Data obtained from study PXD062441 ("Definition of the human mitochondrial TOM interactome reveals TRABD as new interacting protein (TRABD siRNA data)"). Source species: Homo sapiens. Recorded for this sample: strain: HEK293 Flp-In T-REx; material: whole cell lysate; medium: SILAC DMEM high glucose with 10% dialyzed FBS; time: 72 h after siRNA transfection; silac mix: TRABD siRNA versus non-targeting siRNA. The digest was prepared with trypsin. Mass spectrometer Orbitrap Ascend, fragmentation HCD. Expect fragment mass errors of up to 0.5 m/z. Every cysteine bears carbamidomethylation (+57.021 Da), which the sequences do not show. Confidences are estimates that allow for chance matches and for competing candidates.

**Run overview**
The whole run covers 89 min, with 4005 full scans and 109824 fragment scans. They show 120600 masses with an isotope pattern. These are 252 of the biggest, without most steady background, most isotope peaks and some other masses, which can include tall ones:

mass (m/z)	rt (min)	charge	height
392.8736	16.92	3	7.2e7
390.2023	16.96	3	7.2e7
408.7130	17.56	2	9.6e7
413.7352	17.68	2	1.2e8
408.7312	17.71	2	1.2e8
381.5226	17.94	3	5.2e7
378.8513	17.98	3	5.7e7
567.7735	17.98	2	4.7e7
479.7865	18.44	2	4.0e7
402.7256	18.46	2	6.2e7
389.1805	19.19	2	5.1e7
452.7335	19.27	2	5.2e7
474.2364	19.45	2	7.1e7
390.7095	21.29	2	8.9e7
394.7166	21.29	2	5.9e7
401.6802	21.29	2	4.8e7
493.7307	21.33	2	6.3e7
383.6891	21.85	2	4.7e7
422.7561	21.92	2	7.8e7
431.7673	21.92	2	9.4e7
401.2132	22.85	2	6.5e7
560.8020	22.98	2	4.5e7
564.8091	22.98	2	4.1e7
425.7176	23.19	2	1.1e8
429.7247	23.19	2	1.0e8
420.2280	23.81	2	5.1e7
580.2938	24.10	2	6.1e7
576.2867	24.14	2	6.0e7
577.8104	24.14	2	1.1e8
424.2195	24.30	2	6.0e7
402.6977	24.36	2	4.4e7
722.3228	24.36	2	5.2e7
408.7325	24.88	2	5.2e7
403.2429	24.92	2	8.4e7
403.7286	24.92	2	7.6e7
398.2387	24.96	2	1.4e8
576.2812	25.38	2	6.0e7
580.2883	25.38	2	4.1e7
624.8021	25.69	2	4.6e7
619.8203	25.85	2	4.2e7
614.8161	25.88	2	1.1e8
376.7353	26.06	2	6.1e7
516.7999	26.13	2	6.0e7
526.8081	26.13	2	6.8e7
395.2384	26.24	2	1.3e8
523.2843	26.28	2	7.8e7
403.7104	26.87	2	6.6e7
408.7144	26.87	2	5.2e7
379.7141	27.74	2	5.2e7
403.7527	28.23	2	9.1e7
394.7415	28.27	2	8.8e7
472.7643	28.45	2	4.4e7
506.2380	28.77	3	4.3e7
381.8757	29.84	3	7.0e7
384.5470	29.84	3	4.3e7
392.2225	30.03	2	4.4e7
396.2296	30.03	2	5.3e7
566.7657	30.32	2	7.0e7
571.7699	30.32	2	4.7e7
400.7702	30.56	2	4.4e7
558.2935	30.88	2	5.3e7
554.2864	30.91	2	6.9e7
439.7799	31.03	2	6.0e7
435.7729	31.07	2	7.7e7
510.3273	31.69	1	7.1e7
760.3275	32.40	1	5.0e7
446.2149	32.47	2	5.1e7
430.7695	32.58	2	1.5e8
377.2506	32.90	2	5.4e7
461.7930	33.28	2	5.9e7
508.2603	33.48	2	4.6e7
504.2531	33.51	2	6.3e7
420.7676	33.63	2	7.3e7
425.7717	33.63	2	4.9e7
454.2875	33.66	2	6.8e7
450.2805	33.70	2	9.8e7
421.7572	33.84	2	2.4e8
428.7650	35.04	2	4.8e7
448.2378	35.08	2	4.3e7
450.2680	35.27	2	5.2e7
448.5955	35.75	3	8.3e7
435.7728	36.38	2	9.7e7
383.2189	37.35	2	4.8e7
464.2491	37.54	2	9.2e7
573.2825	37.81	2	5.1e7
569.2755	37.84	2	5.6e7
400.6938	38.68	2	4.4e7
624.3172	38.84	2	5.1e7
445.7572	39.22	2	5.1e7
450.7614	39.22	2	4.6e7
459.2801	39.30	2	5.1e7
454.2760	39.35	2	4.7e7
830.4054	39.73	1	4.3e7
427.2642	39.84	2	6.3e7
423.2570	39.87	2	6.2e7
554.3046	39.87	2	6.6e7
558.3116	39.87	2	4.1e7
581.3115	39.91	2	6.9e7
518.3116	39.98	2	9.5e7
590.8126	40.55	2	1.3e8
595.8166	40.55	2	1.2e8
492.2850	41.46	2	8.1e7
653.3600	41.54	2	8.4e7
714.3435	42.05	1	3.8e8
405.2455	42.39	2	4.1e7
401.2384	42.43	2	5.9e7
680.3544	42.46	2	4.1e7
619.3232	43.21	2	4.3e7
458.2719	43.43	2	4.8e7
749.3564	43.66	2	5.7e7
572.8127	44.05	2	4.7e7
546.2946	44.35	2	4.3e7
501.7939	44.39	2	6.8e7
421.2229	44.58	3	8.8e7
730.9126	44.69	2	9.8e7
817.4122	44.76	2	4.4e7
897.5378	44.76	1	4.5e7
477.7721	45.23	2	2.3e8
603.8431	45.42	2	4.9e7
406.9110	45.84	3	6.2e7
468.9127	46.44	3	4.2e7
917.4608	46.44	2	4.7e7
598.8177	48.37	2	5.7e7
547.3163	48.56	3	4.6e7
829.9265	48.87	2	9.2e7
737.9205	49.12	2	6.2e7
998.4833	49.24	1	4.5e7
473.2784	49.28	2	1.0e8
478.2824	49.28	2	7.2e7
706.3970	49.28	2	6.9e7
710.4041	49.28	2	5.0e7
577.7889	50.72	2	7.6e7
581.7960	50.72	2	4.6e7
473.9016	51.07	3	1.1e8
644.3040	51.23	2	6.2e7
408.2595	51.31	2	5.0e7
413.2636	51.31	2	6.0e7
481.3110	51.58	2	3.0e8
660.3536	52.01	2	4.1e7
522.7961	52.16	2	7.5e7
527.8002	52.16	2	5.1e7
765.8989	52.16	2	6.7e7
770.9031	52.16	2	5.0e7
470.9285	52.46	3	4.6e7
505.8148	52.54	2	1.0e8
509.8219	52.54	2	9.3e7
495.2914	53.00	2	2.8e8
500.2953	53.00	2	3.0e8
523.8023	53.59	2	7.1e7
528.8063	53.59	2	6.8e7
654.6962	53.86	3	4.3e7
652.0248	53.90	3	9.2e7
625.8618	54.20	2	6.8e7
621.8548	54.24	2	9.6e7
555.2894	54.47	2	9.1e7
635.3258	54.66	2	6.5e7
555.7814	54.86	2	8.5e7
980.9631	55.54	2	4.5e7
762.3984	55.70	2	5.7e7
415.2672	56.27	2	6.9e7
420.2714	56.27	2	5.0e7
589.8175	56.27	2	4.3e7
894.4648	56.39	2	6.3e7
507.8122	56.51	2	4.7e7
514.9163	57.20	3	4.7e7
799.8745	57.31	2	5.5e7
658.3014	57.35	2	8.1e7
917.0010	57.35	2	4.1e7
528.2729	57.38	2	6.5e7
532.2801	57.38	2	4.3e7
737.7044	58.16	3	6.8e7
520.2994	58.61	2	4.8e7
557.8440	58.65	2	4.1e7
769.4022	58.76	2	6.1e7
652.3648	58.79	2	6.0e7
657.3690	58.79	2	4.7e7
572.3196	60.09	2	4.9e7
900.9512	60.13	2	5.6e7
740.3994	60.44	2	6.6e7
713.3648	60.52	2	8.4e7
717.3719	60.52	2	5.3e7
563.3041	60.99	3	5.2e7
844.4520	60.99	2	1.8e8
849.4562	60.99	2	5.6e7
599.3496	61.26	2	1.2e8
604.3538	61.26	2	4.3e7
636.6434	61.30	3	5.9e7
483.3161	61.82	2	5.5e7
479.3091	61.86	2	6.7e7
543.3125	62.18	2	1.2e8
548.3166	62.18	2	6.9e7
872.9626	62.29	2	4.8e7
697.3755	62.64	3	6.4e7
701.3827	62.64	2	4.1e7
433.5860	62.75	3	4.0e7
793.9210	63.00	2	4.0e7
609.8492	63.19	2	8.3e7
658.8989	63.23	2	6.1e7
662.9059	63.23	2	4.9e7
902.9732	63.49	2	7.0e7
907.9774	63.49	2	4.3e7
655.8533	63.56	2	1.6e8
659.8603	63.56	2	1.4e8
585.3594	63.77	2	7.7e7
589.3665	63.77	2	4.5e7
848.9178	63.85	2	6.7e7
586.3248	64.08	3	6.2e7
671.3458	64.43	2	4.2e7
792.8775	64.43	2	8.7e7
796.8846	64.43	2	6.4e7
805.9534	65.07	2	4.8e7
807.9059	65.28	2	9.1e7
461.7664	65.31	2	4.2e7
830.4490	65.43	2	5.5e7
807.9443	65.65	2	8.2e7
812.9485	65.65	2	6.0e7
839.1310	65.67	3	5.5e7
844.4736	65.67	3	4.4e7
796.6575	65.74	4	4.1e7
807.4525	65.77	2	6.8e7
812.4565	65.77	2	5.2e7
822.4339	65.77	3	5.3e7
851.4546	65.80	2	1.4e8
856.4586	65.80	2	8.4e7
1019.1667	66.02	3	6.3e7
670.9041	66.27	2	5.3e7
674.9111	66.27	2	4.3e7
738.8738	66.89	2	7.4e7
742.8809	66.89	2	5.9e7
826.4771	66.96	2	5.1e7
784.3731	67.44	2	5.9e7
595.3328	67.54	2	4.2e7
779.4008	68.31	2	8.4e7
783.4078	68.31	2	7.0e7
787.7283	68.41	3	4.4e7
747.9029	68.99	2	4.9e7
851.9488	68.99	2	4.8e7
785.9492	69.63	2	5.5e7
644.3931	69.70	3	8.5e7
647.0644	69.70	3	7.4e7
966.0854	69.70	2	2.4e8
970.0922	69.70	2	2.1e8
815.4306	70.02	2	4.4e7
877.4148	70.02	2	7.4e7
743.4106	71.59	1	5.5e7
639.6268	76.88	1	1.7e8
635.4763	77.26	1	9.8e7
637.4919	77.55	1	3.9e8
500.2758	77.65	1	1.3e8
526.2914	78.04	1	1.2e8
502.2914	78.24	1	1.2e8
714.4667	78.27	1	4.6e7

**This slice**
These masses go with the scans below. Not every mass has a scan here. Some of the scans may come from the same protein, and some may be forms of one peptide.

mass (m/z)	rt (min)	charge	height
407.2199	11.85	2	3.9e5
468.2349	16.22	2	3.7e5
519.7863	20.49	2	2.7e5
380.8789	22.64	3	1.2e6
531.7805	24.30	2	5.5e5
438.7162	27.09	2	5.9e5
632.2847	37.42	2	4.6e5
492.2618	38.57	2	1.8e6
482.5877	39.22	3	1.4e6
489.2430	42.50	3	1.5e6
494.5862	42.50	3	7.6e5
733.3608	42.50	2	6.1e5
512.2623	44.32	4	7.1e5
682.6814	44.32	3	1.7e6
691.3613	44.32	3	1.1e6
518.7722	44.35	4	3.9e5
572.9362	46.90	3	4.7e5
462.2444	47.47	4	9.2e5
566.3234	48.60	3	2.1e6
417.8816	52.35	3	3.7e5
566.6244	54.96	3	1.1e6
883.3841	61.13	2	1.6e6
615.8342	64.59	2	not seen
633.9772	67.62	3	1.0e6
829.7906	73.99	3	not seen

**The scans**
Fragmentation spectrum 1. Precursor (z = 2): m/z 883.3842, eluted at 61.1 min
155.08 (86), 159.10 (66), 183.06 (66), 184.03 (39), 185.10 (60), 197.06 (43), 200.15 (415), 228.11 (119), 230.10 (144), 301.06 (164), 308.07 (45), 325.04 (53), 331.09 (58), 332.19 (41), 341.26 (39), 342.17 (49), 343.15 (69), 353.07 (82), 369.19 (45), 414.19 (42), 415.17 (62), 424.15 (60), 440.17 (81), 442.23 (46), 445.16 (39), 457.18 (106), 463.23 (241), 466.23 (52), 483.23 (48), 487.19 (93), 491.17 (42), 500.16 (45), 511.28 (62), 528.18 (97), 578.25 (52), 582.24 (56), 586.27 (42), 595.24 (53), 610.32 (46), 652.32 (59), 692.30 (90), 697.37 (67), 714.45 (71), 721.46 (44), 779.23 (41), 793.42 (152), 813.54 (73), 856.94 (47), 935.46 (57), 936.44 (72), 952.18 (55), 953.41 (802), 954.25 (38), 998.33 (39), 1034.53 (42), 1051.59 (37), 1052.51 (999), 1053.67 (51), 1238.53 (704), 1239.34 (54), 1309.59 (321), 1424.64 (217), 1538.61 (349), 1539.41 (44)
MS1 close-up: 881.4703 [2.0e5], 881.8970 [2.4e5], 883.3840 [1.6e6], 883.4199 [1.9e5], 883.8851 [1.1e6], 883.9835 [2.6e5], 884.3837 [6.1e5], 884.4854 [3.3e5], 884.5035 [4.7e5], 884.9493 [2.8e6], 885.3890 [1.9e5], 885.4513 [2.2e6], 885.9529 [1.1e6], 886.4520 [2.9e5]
Matched peaks: 185.10: y1+ +R[Label:13C(6)15N(4)]; 332.19: y2+ +F; 463.23: y3+ +M; 578.25: y4+ +D; 692.30: y5+ +N; 793.42: y6+ +T; 953.41: y7+ +C; 1052.51: y8+ +V; 1238.53: y9+ +W; 1309.59: y10+ +A; 1424.64: y11+ +D; 1538.61: y12+ +N; 228.11: b2+ +NI; 342.17: b3+ +N; 457.18: b4+ +D; 528.18: b5+ +A; 714.45: b6+ +W; 813.54: b7+ +V; 445.16: y3-H2O+; 935.46: y7-H2O+; 936.44: y7-NH3+; 1034.53: y8-H2O+; 325.04: b3-NH3+; 440.17: b4-NH3+; 511.28: b5-NH3+; 697.37: b6-NH3+; 200.15: a2+; 500.16: a5+; 159.10: imm(W); 954.25: y7+ 13C; 1053.67: y8+ 13C; 1239.34: y9+ 13C
Top candidate: NINDAWVCTNDMFR[Label:13C(6)15N(4)]
Chance of being right: 0.99
Protein: Nuclear transport factor 2 (NUTF2, P61970)

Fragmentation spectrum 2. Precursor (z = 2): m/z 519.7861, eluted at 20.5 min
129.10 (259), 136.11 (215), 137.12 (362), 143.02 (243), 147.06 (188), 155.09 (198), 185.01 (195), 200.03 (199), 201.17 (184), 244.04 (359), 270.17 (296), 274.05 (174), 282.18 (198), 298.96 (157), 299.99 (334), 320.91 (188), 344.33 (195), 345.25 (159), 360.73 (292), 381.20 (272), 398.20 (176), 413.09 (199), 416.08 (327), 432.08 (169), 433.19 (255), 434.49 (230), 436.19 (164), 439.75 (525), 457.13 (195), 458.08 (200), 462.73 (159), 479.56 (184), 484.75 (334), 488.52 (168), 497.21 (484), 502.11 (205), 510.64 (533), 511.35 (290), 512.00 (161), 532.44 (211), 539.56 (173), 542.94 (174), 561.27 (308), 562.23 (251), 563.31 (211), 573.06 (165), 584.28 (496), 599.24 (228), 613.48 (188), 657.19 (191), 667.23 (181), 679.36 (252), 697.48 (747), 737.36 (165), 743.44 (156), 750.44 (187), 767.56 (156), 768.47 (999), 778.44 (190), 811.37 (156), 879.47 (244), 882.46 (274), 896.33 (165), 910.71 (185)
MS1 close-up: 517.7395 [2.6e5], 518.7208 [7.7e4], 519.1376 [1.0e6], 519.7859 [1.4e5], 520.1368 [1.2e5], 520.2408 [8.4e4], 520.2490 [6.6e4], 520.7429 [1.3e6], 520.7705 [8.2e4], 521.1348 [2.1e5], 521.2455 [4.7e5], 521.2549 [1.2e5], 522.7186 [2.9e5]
Matched peaks: 155.09: y1+ +K[Label:13C(6)15N(2)]; 270.17: y2+ +D; 398.20: y3+ +Q; 497.21: y4+ +V; 584.28: y5+ +S; 697.48: y6+ +L; 768.47: y7+ +A; 484.75: y9++ +AQ; 143.02: b2+ +AA; 137.12: y1-H2O+; 381.20: y3-NH3+; 679.36: y6-H2O+; 750.44: y7-H2O+; 879.47: y8-NH3+; 510.64: precursor-H2O++
Top candidate: AAQALSVQDK[Label:13C(6)15N(2)]
Chance of being right: 0.99
Protein: Reduced folate transporter (SLC19A1, P41440)

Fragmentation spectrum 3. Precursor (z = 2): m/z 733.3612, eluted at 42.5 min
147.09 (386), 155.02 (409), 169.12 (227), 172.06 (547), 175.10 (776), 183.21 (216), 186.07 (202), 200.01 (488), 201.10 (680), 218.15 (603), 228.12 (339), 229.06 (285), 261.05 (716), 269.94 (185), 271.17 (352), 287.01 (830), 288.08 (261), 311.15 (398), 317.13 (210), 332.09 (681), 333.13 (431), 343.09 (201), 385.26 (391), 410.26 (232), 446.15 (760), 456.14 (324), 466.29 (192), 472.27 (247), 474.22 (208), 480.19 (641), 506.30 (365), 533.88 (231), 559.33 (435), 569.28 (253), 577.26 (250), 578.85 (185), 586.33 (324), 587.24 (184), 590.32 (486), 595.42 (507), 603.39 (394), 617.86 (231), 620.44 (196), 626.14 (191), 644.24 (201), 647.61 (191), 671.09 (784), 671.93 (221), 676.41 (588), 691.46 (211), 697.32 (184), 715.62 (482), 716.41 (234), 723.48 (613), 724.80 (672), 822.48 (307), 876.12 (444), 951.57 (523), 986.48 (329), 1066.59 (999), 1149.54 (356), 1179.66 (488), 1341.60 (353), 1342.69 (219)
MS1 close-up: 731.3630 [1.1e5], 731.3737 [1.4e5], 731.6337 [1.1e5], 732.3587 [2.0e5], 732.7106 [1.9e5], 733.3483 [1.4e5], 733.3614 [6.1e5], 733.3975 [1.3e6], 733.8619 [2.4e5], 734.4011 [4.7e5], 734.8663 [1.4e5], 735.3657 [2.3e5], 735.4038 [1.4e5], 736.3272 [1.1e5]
Matched peaks: 147.09: y1+ +K; 218.15: y2+ +A; 317.13: y3+ +V; 480.19: y4+ +Y; 595.42: y5+ +D; 723.48: y6+ +K; 822.48: y7+ +V; 951.57: y8+ +E; 1066.59: y9+ +D; 533.88: y9++; 1179.66: y10+ +L; 590.32: y10++; 676.41: y12++ +GD; 172.06: b2+ +NG; 287.01: b3+ +D; 644.24: b6+ +LDE; 986.48: b9+ +VKD; 1149.54: b10+ +Y; 577.26: y5-H2O+
Top candidate: NGDLDEVKDYVAK
Chance of being right: 0.99
Protein: Myotrophin (MTPN, P58546)

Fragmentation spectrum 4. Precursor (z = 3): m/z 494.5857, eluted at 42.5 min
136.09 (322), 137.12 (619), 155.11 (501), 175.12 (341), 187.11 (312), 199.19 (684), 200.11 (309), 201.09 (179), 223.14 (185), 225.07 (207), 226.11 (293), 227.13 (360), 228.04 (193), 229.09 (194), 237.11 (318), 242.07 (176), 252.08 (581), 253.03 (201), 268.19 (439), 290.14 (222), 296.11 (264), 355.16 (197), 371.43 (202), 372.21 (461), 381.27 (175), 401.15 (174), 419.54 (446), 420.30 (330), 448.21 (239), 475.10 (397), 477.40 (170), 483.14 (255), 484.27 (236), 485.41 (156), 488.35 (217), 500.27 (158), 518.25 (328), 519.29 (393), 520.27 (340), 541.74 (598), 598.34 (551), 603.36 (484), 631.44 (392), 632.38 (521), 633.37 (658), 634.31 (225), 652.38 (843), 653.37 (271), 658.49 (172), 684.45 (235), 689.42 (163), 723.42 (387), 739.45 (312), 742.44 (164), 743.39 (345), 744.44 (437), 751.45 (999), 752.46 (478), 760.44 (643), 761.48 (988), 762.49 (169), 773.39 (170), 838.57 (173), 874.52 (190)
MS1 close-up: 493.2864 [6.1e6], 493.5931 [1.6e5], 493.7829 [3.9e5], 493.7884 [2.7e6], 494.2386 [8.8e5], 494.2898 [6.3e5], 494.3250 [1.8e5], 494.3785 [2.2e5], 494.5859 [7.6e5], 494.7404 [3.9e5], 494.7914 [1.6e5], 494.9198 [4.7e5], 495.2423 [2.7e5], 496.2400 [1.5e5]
Against scan 3, this peptide measures about 16.03 Da heavier. Shifted by that mass, divided by the ion's charge: scan 3's y6+ to 739.45, y7+ to 838.57, y9++ to 541.74, y10++ to 598.34, y12++ to 684.45.
Matched peaks: 155.11: y1+ +K[Label:13C(6)15N(2)]; 226.11: y2+ +A; 488.35: y4+ +YV; 603.36: y5+ +D; 739.45: y6+ +K[Label:13C(6)15N(2)]; 838.57: y7+ +V; 541.74: y9++ +DE; 598.34: y10++ +L; 684.45: y12++ +GD; 743.39: b7+; 372.21: b7++; 137.12: y1-H2O+; 136.09: imm(Y)
Top candidate: NGDLDEVK[Label:13C(6)15N(2)]DYVAK[Label:13C(6)15N(2)]
Chance of being right: 0.99
Protein: Myotrophin (MTPN, P58546)

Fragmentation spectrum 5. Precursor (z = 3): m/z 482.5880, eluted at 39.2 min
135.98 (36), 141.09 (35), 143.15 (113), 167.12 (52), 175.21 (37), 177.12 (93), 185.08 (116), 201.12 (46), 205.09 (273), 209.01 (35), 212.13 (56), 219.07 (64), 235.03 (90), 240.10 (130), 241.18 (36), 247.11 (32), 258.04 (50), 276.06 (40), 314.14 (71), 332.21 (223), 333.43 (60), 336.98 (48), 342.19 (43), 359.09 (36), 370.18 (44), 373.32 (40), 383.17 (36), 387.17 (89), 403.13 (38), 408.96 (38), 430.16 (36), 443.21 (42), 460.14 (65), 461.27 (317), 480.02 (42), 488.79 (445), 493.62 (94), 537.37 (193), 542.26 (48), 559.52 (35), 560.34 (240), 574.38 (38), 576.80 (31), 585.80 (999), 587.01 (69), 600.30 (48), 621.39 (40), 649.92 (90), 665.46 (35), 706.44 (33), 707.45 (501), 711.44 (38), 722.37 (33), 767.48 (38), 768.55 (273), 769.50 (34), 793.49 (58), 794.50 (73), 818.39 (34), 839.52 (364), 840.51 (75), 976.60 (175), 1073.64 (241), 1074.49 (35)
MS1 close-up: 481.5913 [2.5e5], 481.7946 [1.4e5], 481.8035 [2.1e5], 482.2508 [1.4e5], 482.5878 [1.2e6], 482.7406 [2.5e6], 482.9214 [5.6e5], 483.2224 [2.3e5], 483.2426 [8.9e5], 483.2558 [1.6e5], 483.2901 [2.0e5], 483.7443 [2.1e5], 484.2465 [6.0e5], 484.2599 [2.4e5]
Matched peaks: 185.08: y1+ +R[Label:13C(6)15N(4)]; 314.14: y2+ +E; 711.44: y7+; 768.55: y8+ +G; 839.52: y9+ +A; 976.60: y10+ +H; 488.79: y10++; 1073.64: y11+ +P; 537.37: y11++; 585.80: y12++ +P; 621.39: y13++ +A; 649.92: y14++ +G; 205.09: b2+ +FG; 276.06: b3+ +A; 373.32: b4+ +P; 167.12: y1-H2O+; 177.12: a2+; 769.50: y8+ 13C; 840.51: y9+ 13C; 1074.49: y11+ 13C
Top candidate: FGAPPHAGGGIGLER[Label:13C(6)15N(4)]
Chance of being right: 0.99
Protein: Aspartate--tRNA ligase, cytoplasmic (DARS1, P14868)

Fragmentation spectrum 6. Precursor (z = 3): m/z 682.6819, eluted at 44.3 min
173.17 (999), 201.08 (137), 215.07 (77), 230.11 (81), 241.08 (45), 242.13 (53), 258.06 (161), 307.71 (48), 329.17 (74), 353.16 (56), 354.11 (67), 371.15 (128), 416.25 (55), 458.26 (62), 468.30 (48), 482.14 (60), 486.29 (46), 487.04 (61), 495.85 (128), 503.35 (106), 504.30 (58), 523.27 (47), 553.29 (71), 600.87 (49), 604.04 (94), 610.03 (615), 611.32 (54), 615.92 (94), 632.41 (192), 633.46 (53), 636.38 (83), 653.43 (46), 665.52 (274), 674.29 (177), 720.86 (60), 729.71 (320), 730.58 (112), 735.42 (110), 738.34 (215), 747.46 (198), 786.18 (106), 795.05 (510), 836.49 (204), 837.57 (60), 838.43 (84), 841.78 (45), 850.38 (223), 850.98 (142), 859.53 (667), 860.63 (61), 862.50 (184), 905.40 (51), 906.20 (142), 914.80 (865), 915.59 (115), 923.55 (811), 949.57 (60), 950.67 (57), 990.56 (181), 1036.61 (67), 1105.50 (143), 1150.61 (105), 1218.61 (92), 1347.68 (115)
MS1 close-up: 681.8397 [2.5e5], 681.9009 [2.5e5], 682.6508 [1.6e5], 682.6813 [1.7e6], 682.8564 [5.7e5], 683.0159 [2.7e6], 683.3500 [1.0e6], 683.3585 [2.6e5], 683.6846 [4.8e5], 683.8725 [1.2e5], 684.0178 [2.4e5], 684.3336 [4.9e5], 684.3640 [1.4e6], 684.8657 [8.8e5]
Matched peaks: 416.25: y3+ +LRK; 503.35: y4+ +S; 632.41: y5+ +E; 747.46: y6+ +D; 862.50: y7+ +D; 990.56: y8+ +K; 495.85: y8++; 1105.50: y9+ +D; 1218.61: y10+ +L; 610.03: y10++; 1347.68: y11+ +E; 674.29: y11++; 738.34: y12++ +Q; 795.05: y13++ +I; 859.53: y14++ +E; 923.55: y15++ +Q; 201.08: b2+ +SI; 329.17: b3+ +Q; 458.26: b4+ +E; 486.29: y4-NH3+; 600.87: y10-H2O++; 665.52: y11-H2O++; 786.18: y13-H2O++; 173.17: a2+; 633.46: y5+ 13C
Top candidate: SIQEIQELDKDDESLRK
Chance of being right: 0.99
Protein: Rho GDP-dissociation inhibitor 1 (ARHGDIA, P52565)

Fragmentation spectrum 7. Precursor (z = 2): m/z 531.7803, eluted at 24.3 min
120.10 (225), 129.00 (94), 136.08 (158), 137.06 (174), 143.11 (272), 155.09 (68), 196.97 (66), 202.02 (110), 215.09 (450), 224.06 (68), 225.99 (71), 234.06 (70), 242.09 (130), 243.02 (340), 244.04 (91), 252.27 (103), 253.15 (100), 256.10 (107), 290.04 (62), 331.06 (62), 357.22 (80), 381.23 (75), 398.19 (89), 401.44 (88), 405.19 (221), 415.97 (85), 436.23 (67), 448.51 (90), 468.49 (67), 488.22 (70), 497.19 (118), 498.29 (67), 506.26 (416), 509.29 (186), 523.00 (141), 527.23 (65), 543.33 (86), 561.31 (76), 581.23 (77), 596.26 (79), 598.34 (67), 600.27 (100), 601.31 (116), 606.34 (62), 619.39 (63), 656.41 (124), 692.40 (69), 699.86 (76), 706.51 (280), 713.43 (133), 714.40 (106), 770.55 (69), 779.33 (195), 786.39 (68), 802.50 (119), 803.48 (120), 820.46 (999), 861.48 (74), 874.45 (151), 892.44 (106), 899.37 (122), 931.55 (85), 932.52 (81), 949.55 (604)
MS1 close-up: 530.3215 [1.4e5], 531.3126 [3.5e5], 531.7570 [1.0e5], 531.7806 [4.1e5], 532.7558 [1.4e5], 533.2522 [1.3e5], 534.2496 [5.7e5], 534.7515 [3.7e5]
Matched peaks: 155.09: y1+ +K[Label:13C(6)15N(2)]; 242.09: y2+ +S; 405.19: y3+ +Y; 506.26: y4+ +T; 619.39: y5+ +L; 706.51: y6+ +S; 820.46: y7+ +N; 949.55: y8+ +E; 243.02: b2+ +IE; 357.22: b3+ +N; 137.06: y1-H2O+; 224.06: y2-H2O+; 488.22: y4-H2O+; 601.31: y5-H2O+; 802.50: y7-H2O+; 931.55: y8-H2O+; 215.09: a2+; 803.48: b7-H2O+ or y7-NH3+; 523.00: precursor-H2O++; 136.08: imm(Y)
Top candidate: IENSLTYSK[Label:13C(6)15N(2)]
Chance of being right: 0.99
Protein: ELMO domain-containing protein 2 (ELMOD2, Q8IZ81)

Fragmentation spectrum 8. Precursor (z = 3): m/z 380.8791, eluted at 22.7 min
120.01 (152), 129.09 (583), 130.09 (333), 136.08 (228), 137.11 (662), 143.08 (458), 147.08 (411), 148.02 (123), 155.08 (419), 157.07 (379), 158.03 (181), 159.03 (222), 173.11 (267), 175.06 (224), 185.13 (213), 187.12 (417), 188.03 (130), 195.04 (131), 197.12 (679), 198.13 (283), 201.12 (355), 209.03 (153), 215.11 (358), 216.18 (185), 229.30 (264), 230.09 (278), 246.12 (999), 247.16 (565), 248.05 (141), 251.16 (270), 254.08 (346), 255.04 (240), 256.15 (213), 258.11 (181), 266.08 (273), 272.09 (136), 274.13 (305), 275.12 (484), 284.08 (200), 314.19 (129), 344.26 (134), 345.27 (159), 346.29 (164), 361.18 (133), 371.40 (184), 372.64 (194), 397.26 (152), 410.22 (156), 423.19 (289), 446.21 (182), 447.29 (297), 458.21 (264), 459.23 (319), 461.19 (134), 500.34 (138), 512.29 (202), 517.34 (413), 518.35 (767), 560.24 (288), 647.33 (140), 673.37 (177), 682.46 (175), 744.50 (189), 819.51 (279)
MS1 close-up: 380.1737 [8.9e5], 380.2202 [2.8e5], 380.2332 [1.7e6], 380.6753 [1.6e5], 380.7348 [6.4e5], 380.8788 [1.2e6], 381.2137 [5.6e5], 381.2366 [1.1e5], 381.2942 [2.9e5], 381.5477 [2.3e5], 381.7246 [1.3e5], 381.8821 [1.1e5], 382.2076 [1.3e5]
Matched peaks: 155.08: y1+ +K[Label:13C(6)15N(2)]; 284.08: y2+ +E; 397.26: y3+ +L; 512.29: y4+ +D; 682.46: y6+ +GI; 819.51: y7+ +H; 410.22: y7++; 274.13: y7+++; 185.13: b2+ +AL; 459.23: b4+ +HH; 230.09: b4++; 744.50: b7+ +GID; 372.64: b7++; 137.11: y1-H2O+; 157.07: a2+
Top candidate: ALHHGIDLEK[Label:13C(6)15N(2)]
Chance of being right: 0.99
Protein: Aspartate--tRNA ligase, cytoplasmic (DARS1, P14868)

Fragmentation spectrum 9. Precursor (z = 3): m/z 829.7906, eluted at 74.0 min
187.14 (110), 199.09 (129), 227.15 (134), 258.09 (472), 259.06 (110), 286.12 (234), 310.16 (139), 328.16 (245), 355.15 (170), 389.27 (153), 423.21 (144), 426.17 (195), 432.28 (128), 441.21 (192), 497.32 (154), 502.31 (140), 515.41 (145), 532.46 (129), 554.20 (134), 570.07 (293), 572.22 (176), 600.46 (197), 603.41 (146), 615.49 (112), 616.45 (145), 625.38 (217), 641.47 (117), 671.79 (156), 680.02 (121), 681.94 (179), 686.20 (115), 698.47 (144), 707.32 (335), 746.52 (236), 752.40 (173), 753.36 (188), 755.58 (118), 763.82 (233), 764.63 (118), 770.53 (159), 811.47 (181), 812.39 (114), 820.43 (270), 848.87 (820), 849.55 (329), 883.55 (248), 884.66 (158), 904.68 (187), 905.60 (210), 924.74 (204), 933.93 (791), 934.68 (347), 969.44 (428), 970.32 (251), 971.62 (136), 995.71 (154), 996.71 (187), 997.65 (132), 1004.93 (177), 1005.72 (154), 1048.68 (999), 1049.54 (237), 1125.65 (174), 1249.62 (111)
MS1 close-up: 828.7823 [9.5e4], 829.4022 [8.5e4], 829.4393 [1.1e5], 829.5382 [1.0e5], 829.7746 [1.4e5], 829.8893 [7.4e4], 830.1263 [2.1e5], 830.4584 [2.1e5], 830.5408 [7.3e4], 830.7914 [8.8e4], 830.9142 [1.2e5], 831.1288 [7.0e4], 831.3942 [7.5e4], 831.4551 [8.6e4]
Matched peaks: 641.47: y5+; 770.53: y6+ +E; 883.55: y7+ +L; 996.71: y8+ +I; 1125.65: y9+ +E; 849.55: y14++; 1249.62: b11+; 625.38: b11++; 681.94: b12++ +L; 746.52: b13++ +E; 616.45: b11-H2O++ or b16+++; 752.40: y6-H2O+ or y19+++; 884.66: y7+ 13C
Top candidate: K[Label:13C(6)15N(2)]PLHYAADCGQLEILEFLLLK[Label:13C(6)15N(2)]
Chance of being right: 0.99
Protein: Myotrophin (MTPN, P58546)

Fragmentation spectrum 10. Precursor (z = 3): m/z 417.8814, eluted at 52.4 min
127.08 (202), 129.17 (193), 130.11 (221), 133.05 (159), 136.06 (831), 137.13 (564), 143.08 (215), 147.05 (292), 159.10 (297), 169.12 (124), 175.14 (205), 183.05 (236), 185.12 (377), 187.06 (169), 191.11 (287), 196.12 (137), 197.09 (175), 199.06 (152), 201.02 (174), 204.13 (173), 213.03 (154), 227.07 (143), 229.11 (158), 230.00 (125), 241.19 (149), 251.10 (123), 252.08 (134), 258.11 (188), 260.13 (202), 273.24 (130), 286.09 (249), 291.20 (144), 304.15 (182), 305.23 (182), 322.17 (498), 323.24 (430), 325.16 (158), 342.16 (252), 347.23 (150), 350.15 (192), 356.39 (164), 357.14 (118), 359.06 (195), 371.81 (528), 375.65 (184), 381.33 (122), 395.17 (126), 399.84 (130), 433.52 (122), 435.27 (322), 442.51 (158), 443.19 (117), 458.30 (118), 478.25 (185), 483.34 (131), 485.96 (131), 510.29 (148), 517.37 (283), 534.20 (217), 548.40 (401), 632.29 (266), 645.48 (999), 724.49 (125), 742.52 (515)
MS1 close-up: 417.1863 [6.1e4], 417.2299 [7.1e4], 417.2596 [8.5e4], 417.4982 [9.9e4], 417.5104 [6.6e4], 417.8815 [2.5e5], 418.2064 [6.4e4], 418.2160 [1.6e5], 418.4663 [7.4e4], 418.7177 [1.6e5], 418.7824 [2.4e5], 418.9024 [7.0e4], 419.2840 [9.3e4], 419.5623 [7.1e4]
Matched peaks: 185.12: y1+ +R[Label:13C(6)15N(4)]; 322.17: y2+ +H; 435.27: y3+ +L; 548.40: y4+ +L; 645.48: y5+ +P; 742.52: y6+ +P; 371.81: y6++; 350.15: b2+ +YW; 510.29: b3+ +C; 534.20: b8++; 304.15: b4++ or y2-H2O+; 136.06: imm(Y); 159.10: imm(W)
Top candidate: YWCPPLLHR[Label:13C(6)15N(4)]
Chance of being right: 0.99
Protein: Nucleoporin NUP188 (NUP188, Q5SRE5)

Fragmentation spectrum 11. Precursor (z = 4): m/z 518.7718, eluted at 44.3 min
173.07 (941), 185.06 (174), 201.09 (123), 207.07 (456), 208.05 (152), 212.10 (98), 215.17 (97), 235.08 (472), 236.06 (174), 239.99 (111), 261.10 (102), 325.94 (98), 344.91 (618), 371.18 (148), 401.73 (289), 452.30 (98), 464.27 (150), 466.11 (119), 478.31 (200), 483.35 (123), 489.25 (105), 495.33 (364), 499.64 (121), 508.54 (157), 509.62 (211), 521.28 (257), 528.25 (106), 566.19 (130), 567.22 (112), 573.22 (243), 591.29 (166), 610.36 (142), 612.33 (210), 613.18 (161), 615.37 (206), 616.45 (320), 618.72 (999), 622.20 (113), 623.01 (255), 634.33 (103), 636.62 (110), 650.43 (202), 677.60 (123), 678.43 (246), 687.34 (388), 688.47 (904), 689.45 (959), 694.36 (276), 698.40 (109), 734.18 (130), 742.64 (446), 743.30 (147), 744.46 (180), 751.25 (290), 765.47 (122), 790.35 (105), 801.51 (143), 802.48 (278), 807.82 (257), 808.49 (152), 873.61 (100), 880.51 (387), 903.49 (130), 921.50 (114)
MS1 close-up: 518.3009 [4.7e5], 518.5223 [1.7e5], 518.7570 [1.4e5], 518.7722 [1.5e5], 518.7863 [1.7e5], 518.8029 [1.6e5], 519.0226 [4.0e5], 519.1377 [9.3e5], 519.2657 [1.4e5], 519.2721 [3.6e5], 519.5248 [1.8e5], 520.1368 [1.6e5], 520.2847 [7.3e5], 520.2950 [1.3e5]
Compared with scan 6, the neutral mass is about 26.03 Da heavier. Shared peaks include scan 6's b2+. Moved by the same mass, divided by the ion's charge: that scan's y10++ to 623.01, y11++ to 687.34.
Matched peaks: 521.28: y4+; 650.43: y5+ +E; 325.94: y5++; 765.47: y6+ +D; 880.51: y7+ +D; 623.01: y10++ +LDK[Label:13C(6)15N(2)]; 687.34: y11++ +E; 201.09: b2+ +SI; 173.07: a2+
Top candidate: SIQEIQELDK[Label:13C(6)15N(2)]DDESLR[Label:13C(6)15N(4)]K[Label:13C(6)15N(2)]
Chance of being right: 0.99
Protein: Rho GDP-dissociation inhibitor 1 (ARHGDIA, P52565)

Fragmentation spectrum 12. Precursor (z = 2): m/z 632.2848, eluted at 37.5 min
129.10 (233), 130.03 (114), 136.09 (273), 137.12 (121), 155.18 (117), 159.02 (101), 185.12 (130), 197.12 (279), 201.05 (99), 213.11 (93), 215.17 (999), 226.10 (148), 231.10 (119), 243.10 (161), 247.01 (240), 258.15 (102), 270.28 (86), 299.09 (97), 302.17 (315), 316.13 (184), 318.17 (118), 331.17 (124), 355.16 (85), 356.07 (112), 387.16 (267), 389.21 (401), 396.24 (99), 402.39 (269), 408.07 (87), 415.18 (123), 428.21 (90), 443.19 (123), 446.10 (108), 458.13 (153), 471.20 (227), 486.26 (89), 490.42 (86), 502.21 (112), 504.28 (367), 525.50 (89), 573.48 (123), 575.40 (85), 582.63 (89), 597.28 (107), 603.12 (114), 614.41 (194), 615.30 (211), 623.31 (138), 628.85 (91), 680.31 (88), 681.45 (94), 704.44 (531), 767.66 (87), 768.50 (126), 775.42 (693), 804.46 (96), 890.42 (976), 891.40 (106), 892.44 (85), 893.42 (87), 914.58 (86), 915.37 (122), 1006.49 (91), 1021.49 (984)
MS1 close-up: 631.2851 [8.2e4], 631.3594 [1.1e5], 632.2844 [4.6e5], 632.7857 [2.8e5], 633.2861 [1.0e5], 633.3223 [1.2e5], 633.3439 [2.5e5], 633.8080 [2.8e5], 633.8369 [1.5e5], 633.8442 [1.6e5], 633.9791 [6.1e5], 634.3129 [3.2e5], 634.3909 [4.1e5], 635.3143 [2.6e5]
Matched peaks: 155.18: y1+ +K[Label:13C(6)15N(2)]; 226.10: y2+ +A; 389.21: y3+ +Y; 504.28: y4+ +D; 704.44: y6+ +AE; 775.42: y7+ +A; 890.42: y8+ +D; 1021.49: y9+ +M; 243.10: b2+ +EI; 486.26: y4-H2O+; 615.30: y5-H2O+; 471.20: b4-H2O+; 215.17: a2+; 623.31: precursor-H2O++; 136.09: imm(Y); 891.40: y8+ 13C
Top candidate: EIMDAAEDYAK[Label:13C(6)15N(2)]
Chance of being right: 0.99
Protein: Aspartate--tRNA ligase, cytoplasmic (DARS1, P14868)

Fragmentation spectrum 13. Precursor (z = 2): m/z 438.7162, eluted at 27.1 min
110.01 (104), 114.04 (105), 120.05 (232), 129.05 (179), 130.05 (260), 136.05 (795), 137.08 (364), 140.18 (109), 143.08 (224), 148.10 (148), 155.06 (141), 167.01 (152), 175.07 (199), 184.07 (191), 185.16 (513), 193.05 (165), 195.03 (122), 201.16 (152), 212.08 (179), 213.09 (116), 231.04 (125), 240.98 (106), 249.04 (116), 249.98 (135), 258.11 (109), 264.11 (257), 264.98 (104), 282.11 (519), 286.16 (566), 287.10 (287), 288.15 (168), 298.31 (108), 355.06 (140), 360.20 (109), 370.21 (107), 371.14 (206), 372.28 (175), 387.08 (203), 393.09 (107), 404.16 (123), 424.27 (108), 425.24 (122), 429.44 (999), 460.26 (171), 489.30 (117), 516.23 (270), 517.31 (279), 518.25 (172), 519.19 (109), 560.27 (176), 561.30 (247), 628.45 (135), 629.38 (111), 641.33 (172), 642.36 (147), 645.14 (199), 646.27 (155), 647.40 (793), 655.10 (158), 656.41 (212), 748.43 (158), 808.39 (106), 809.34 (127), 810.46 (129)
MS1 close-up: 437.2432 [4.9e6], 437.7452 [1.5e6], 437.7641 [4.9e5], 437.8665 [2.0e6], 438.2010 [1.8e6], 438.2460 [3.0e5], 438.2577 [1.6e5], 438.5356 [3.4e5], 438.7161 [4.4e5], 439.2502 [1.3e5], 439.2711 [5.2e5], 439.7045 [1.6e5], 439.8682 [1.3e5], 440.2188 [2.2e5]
Matched peaks: 185.16: y1+ +R[Label:13C(6)15N(4)]; 282.11: y2+ +P; 560.27: y4+ +MF; 647.40: y5+ +S; 748.43: y6+ +T; 264.11: y2-H2O+; 212.08: b2-H2O+; 120.05: imm(F)
Top candidate: QTSMFPR[Label:13C(6)15N(4)]
Chance of being right: 0.99
Protein: Aspartate--tRNA ligase, cytoplasmic (DARS1, P14868)

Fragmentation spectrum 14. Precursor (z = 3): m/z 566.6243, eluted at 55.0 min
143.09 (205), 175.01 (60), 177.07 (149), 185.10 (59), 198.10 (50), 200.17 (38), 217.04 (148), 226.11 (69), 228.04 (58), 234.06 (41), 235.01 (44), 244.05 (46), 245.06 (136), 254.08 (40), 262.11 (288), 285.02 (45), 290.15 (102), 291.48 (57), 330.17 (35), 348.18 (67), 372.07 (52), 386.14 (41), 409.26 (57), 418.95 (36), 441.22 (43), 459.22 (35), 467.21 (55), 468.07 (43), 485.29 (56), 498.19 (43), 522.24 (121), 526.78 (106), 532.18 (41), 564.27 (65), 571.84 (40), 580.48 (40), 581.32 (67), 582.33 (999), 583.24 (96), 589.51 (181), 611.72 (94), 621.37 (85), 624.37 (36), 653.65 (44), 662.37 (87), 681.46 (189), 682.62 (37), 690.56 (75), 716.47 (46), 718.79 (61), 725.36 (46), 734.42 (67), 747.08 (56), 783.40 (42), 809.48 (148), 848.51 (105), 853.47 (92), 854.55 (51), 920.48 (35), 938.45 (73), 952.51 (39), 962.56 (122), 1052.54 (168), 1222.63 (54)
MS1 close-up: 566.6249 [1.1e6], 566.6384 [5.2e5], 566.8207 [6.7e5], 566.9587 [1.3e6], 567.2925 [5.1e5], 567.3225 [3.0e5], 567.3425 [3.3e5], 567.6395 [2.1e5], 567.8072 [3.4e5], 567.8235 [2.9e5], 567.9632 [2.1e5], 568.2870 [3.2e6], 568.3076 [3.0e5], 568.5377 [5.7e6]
Matched peaks: 185.10: y1+ +R[Label:13C(6)15N(4)]; 348.18: y2+ +Y; 485.29: y3+ +H; 582.33: y4+ +P; 681.46: y5+ +V; 809.48: y6+ +Q; 938.45: y7+ +E; 1052.54: y8+ +N; 526.78: y8++; 1222.63: y10+ +GL; 611.72: y10++; 662.37: y11++ +T; 262.11: b2+ +FN; 330.17: y2-H2O+; 467.21: y3-H2O+; 564.27: y4-H2O+; 920.48: y7-H2O+; 244.05: b2-H2O+; 245.06: b2-NH3+; 459.22: b4-NH3+; 682.62: y5+ 13C
Top candidate: FNLTGLNEQVPHYR[Label:13C(6)15N(4)]
Chance of being right: 0.99
Protein: Casein kinase II subunit beta (CSNK2B, P67870)

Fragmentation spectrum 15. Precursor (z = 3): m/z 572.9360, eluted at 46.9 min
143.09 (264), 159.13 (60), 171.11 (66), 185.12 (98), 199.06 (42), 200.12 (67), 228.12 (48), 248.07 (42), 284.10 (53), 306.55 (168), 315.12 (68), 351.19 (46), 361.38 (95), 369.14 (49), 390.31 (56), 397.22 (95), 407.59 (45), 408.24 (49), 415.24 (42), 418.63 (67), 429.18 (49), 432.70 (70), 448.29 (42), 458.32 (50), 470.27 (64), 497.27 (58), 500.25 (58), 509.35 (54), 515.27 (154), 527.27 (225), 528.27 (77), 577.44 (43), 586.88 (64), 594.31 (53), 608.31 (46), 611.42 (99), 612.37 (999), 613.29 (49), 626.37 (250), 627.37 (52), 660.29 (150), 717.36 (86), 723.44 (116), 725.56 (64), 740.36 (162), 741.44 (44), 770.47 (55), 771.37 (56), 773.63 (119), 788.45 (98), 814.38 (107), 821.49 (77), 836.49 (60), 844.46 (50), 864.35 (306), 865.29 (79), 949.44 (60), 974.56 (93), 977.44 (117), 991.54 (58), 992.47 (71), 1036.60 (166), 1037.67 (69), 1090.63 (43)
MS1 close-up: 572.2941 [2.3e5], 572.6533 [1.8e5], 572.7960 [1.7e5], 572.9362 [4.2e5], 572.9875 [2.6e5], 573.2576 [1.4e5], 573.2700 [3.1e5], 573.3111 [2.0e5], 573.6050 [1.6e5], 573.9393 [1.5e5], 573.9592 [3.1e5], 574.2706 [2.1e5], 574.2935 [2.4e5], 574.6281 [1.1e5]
Matched peaks: 185.12: y1+ +R[Label:13C(6)15N(4)]; 458.32: y3+ +CL; 515.27: y4+ +G; 612.37: y5+ +P; 306.55: y5++; 740.36: y6+ +Q; 429.18: b4+; 500.25: b5+ +A; 660.29: b6+ +C; 864.35: b8+ +FG; 432.70: b8++; 977.44: b9+ +L; 497.27: y4-H2O+; 594.31: y5-H2O+; 723.44: y6-NH3+; 613.29: y5+ 13C; 741.44: y6+ 13C; 865.29: b8+ 13C
Top candidate: YGHAACFGLQPGCLR[Label:13C(6)15N(4)]
Chance of being right: 0.99
Protein: Thimet oligopeptidase (THOP1, P52888)

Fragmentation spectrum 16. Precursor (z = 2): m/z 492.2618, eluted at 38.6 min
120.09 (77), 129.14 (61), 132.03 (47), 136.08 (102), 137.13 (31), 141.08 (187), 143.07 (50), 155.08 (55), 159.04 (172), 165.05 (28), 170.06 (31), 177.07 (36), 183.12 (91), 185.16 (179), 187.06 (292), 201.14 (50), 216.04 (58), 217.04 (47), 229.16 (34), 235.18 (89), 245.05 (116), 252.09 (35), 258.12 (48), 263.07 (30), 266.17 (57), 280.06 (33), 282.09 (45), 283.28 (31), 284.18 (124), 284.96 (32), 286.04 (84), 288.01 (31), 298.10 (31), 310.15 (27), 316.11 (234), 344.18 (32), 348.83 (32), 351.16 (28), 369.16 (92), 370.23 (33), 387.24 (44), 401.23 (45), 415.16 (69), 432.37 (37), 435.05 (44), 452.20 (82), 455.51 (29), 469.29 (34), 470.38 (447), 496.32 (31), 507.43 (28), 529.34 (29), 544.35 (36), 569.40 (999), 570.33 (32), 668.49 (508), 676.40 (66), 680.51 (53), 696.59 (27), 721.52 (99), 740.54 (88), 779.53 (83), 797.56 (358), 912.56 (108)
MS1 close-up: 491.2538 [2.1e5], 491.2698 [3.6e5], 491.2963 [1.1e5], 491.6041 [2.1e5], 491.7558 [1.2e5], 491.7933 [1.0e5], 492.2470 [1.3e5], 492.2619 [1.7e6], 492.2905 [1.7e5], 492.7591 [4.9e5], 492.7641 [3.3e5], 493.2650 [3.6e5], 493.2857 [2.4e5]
Matched peaks: 185.16: y1+ +R[Label:13C(6)15N(4)]; 284.18: y2+ +V; 470.38: y3+ +W; 569.40: y4+ +V; 668.49: y5+ +V; 797.56: y6+ +E; 912.56: y7+ +D; 187.06: b2+ +AD; 316.11: b3+ +E; 415.16: b4+ +V; 779.53: y6-H2O+; 298.10: b3-H2O+; 496.32: b5-H2O+; 387.24: a4+; 570.33: y4+ 13C
Top candidate: ADEVVWVR[Label:13C(6)15N(4)]
Chance of being right: 0.99
Protein: Aspartate--tRNA ligase, cytoplasmic (DARS1, P14868)

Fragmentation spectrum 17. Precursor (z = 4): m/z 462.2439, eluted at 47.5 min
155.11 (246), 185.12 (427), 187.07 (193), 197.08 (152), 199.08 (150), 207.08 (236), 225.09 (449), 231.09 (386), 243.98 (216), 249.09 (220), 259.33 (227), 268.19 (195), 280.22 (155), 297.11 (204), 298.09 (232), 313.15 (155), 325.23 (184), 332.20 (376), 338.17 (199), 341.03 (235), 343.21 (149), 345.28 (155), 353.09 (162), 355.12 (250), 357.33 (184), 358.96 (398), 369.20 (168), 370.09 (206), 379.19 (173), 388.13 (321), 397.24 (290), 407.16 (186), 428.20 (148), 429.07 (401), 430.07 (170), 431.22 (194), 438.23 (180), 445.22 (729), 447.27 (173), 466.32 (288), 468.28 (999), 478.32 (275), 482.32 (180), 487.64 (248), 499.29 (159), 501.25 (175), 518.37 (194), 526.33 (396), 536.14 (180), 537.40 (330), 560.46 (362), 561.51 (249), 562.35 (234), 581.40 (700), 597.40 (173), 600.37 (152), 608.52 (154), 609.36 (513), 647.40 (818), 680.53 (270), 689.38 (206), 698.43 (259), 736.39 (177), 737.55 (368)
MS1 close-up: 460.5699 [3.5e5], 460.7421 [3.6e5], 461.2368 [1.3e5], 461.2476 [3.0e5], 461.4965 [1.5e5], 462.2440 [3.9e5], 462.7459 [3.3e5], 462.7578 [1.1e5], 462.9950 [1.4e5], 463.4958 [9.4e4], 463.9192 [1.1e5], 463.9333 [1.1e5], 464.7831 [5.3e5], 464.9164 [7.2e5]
Matched peaks: 155.11: y1+ +K[Label:13C(6)15N(2)]; 268.19: y2+ +L; 369.20: y3+ +T; 185.12: y3++; 482.32: y4+ +I; 597.40: y5+ +D; 698.43: y6+ +T; 609.36: y11++; 388.13: b3+ +YSH; 501.25: b4+ +L; 518.37: b9++; 370.09: b3-H2O+
Top candidate: YSHLQPGDHLTDITLK[Label:13C(6)15N(2)]
Chance of being right: 0.99
Protein: Lysine--tRNA ligase (KARS1, Q15046)

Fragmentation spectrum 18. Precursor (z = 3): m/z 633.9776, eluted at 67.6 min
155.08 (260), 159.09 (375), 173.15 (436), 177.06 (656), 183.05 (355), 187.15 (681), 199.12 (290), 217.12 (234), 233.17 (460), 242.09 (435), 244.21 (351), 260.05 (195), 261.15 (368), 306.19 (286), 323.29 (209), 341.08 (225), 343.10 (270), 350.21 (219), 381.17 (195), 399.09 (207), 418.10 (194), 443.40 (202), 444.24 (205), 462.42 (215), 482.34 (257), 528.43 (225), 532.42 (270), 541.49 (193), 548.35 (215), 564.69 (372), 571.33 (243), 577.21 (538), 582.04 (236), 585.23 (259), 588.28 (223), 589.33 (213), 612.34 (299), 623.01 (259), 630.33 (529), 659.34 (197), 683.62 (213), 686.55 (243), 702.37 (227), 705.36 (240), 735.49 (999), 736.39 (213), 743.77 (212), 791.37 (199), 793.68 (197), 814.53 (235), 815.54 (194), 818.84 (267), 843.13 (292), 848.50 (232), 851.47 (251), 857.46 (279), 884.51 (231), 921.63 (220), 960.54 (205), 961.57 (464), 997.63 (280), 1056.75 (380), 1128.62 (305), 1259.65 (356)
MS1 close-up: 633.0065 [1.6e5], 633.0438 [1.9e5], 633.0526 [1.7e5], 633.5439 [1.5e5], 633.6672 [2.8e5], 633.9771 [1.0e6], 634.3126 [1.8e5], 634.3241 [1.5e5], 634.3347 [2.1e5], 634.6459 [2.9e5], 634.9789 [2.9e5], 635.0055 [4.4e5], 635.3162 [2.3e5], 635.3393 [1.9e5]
Matched peaks: 155.08: y1+ +K[Label:13C(6)15N(2)]; 381.17: y3+ +LL; 528.43: y4+ +F; 659.34: y5+ +M; 1128.62: y9+; 564.69: y9++; 1259.65: y10+ +M; 630.33: y10++; 735.49: y12++ +PI; 857.46: y14++ +ED; 187.15: b2+ +AD; 548.35: b10-H2O++; 612.34: b11-H2O++; 159.09: a2+
Top candidate: ADEDPIMGFHQMFLLK[Label:13C(6)15N(2)]
Chance of being right: 0.99
Protein: Nuclear transport factor 2 (NUTF2, P61970)

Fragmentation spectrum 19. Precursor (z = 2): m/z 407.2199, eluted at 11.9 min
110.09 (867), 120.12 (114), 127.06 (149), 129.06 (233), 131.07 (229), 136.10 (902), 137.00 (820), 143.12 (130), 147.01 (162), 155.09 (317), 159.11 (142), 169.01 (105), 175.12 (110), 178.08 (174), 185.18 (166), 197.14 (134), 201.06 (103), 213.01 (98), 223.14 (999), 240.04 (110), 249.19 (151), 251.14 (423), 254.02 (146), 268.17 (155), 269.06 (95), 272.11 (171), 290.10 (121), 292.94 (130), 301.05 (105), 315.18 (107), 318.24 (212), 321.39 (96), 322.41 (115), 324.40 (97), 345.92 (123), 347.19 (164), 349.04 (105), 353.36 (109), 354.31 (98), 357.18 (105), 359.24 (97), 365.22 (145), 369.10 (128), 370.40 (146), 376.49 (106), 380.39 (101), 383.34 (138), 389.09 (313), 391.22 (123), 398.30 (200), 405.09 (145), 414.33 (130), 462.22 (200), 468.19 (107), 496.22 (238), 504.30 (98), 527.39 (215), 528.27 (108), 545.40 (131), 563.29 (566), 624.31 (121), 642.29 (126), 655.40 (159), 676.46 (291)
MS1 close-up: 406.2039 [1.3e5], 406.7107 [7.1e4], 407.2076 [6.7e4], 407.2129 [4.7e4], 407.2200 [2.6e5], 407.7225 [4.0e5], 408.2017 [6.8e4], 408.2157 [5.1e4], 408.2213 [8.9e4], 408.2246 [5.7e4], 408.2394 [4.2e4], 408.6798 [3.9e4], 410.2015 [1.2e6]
Matched peaks: 155.09: y1+ +K[Label:13C(6)15N(2)]; 318.24: y2+ +Y; 462.22: y4+ +GS; 563.29: y5+ +T; 676.46: y6+ +I; 251.14: b2+ +HI; 496.22: b5+ +TGS; 391.22: b4-H2O+; 223.14: a2+; 398.30: precursor-H2O++; 136.10: imm(Y)
Top candidate: HITGSYK[Label:13C(6)15N(2)]
Chance of being right: 0.99
Protein: Lysine--tRNA ligase (KARS1, Q15046)

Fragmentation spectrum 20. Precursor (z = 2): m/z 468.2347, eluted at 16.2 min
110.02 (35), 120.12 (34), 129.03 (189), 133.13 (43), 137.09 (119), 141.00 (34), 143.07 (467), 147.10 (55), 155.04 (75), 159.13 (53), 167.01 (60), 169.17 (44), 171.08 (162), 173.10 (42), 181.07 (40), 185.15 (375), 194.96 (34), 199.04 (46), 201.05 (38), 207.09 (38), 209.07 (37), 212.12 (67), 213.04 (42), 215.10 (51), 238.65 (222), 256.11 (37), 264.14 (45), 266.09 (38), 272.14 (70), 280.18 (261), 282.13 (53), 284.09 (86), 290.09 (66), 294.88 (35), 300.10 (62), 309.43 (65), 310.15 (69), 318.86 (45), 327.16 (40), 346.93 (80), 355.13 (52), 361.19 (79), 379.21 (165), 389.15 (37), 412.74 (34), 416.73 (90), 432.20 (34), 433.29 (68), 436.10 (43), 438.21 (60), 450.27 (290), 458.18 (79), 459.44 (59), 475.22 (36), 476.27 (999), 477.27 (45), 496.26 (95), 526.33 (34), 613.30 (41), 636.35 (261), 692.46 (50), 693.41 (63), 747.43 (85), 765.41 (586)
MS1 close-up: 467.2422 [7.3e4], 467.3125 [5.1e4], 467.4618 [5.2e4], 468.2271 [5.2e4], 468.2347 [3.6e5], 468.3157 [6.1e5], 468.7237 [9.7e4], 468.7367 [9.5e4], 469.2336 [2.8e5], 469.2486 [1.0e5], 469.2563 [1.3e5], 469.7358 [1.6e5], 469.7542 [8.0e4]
Matched peaks: 185.15: y1+ +R[Label:13C(6)15N(4)]; 379.21: y3+ +PP; 476.27: y4+ +P; 238.65: y4++; 636.35: y5+ +C; 765.41: y6+ +E; 171.08: b2+ +AV; 300.10: b3+ +E; 264.14: y2-H2O+; 361.19: y3-H2O+; 747.43: y6-H2O+; 143.07: a2+; 272.14: a3+; 477.27: y4+ 13C
Top candidate: AVECPPPR[Label:13C(6)15N(4)]
Chance of being right: 0.99
Protein: Lysine--tRNA ligase (KARS1, Q15046)

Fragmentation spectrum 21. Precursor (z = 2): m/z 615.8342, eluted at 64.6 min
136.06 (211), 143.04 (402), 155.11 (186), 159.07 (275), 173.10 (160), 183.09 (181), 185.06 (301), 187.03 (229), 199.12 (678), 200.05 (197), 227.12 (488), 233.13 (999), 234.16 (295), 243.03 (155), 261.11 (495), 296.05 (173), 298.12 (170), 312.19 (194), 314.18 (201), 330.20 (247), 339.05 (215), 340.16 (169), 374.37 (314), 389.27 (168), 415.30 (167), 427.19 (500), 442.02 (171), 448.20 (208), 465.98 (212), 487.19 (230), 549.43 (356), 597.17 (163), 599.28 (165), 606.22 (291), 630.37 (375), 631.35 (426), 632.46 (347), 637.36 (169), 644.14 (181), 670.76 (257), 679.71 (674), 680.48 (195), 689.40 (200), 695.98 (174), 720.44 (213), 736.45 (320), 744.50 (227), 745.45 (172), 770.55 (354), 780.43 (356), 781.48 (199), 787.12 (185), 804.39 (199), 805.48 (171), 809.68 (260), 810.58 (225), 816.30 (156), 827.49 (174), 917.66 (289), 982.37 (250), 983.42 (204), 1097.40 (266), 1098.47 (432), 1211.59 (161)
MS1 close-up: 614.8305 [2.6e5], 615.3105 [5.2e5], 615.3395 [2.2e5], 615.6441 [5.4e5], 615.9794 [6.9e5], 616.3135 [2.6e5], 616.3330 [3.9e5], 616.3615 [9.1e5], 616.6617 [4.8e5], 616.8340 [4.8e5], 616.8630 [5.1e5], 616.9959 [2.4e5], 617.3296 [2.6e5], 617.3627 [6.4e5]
Matched peaks: 155.11: y1+ +K[Label:13C(6)15N(2)]; 644.14: y5+; 804.39: y6+ +C; 917.66: y7+ +L; 314.18: b3+ +LSL; 427.19: b4+ +L; 183.09: b2-H2O+; 296.05: b3-H2O+; 173.10: a2+
Top candidate: LSLLCIDFNK[Label:13C(6)15N(2)]
Chance of being right: 0.35
Protein: Thimet oligopeptidase (THOP1, P52888), if the peptide is right

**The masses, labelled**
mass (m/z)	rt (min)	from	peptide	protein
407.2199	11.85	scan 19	HITGSYK[Label:13C(6)15N(2)]	KARS1
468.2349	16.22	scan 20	AVECPPPR[Label:13C(6)15N(4)]	KARS1
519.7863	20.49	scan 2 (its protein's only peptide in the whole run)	AAQALSVQDK[Label:13C(6)15N(2)]	SLC19A1 (rests on one peptide)
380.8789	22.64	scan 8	ALHHGIDLEK[Label:13C(6)15N(2)]	DARS1
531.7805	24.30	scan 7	IENSLTYSK[Label:13C(6)15N(2)]	ELMOD2
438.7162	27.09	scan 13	QTSMFPR[Label:13C(6)15N(4)]	DARS1
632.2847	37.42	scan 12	EIMDAAEDYAK[Label:13C(6)15N(2)]	DARS1
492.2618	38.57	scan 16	ADEVVWVR[Label:13C(6)15N(4)]	DARS1
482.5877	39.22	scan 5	FGAPPHAGGGIGLER[Label:13C(6)15N(4)]	DARS1
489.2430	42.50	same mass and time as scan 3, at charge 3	NGDLDEVKDYVAK	MTPN
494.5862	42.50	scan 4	NGDLDEVK[Label:13C(6)15N(2)]DYVAK[Label:13C(6)15N(2)]	MTPN
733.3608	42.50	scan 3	NGDLDEVKDYVAK	MTPN
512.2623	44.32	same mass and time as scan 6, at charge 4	SIQEIQELDKDDESLRK	ARHGDIA
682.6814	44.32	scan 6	SIQEIQELDKDDESLRK	ARHGDIA
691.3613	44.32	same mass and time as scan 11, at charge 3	SIQEIQELDK[Label:13C(6)15N(2)]DDESLR[Label:13C(6)15N(4)]K[Label:13C(6)15N(2)]	ARHGDIA
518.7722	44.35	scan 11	SIQEIQELDK[Label:13C(6)15N(2)]DDESLR[Label:13C(6)15N(4)]K[Label:13C(6)15N(2)]	ARHGDIA
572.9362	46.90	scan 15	YGHAACFGLQPGCLR[Label:13C(6)15N(4)]	THOP1
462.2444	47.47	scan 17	YSHLQPGDHLTDITLK[Label:13C(6)15N(2)]	KARS1
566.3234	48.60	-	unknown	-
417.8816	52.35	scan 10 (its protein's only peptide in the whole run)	YWCPPLLHR[Label:13C(6)15N(4)]	NUP188 (rests on one peptide)
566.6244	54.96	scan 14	FNLTGLNEQVPHYR[Label:13C(6)15N(4)]	CSNK2B
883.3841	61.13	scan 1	NINDAWVCTNDMFR[Label:13C(6)15N(4)]	NUTF2
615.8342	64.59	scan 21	LSLLCIDFNK[Label:13C(6)15N(2)] (only a guess)	THOP1, if the peptide is right
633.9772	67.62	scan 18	ADEDPIMGFHQMFLLK[Label:13C(6)15N(2)]	NUTF2
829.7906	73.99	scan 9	K[Label:13C(6)15N(2)]PLHYAADCGQLEILEFLLLK[Label:13C(6)15N(2)]	MTPN

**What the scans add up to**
- Scans 1 and 18: 2 peptides of Nuclear transport factor 2 (NUTF2, P61970). These scans cover residues 91-120 of its 127 residues.
- Scans 3, 4 and 9: 2 peptides of Myotrophin (MTPN, P58546). These scans cover residues 12-24 and 37-57 of its 118 residues.
- Scans 5, 8, 12, 13 and 16: 5 peptides of Aspartate--tRNA ligase, cytoplasmic (DARS1, P14868). These scans cover residues 16-26, 56-63, 442-451, 461-475 and 488-494 of its 501 residues.
- Scans 17, 19 and 20: 3 peptides of Lysine--tRNA ligase (KARS1, Q15046). These scans cover residues 112-127, 364-370 and 431-438 of its 597 residues.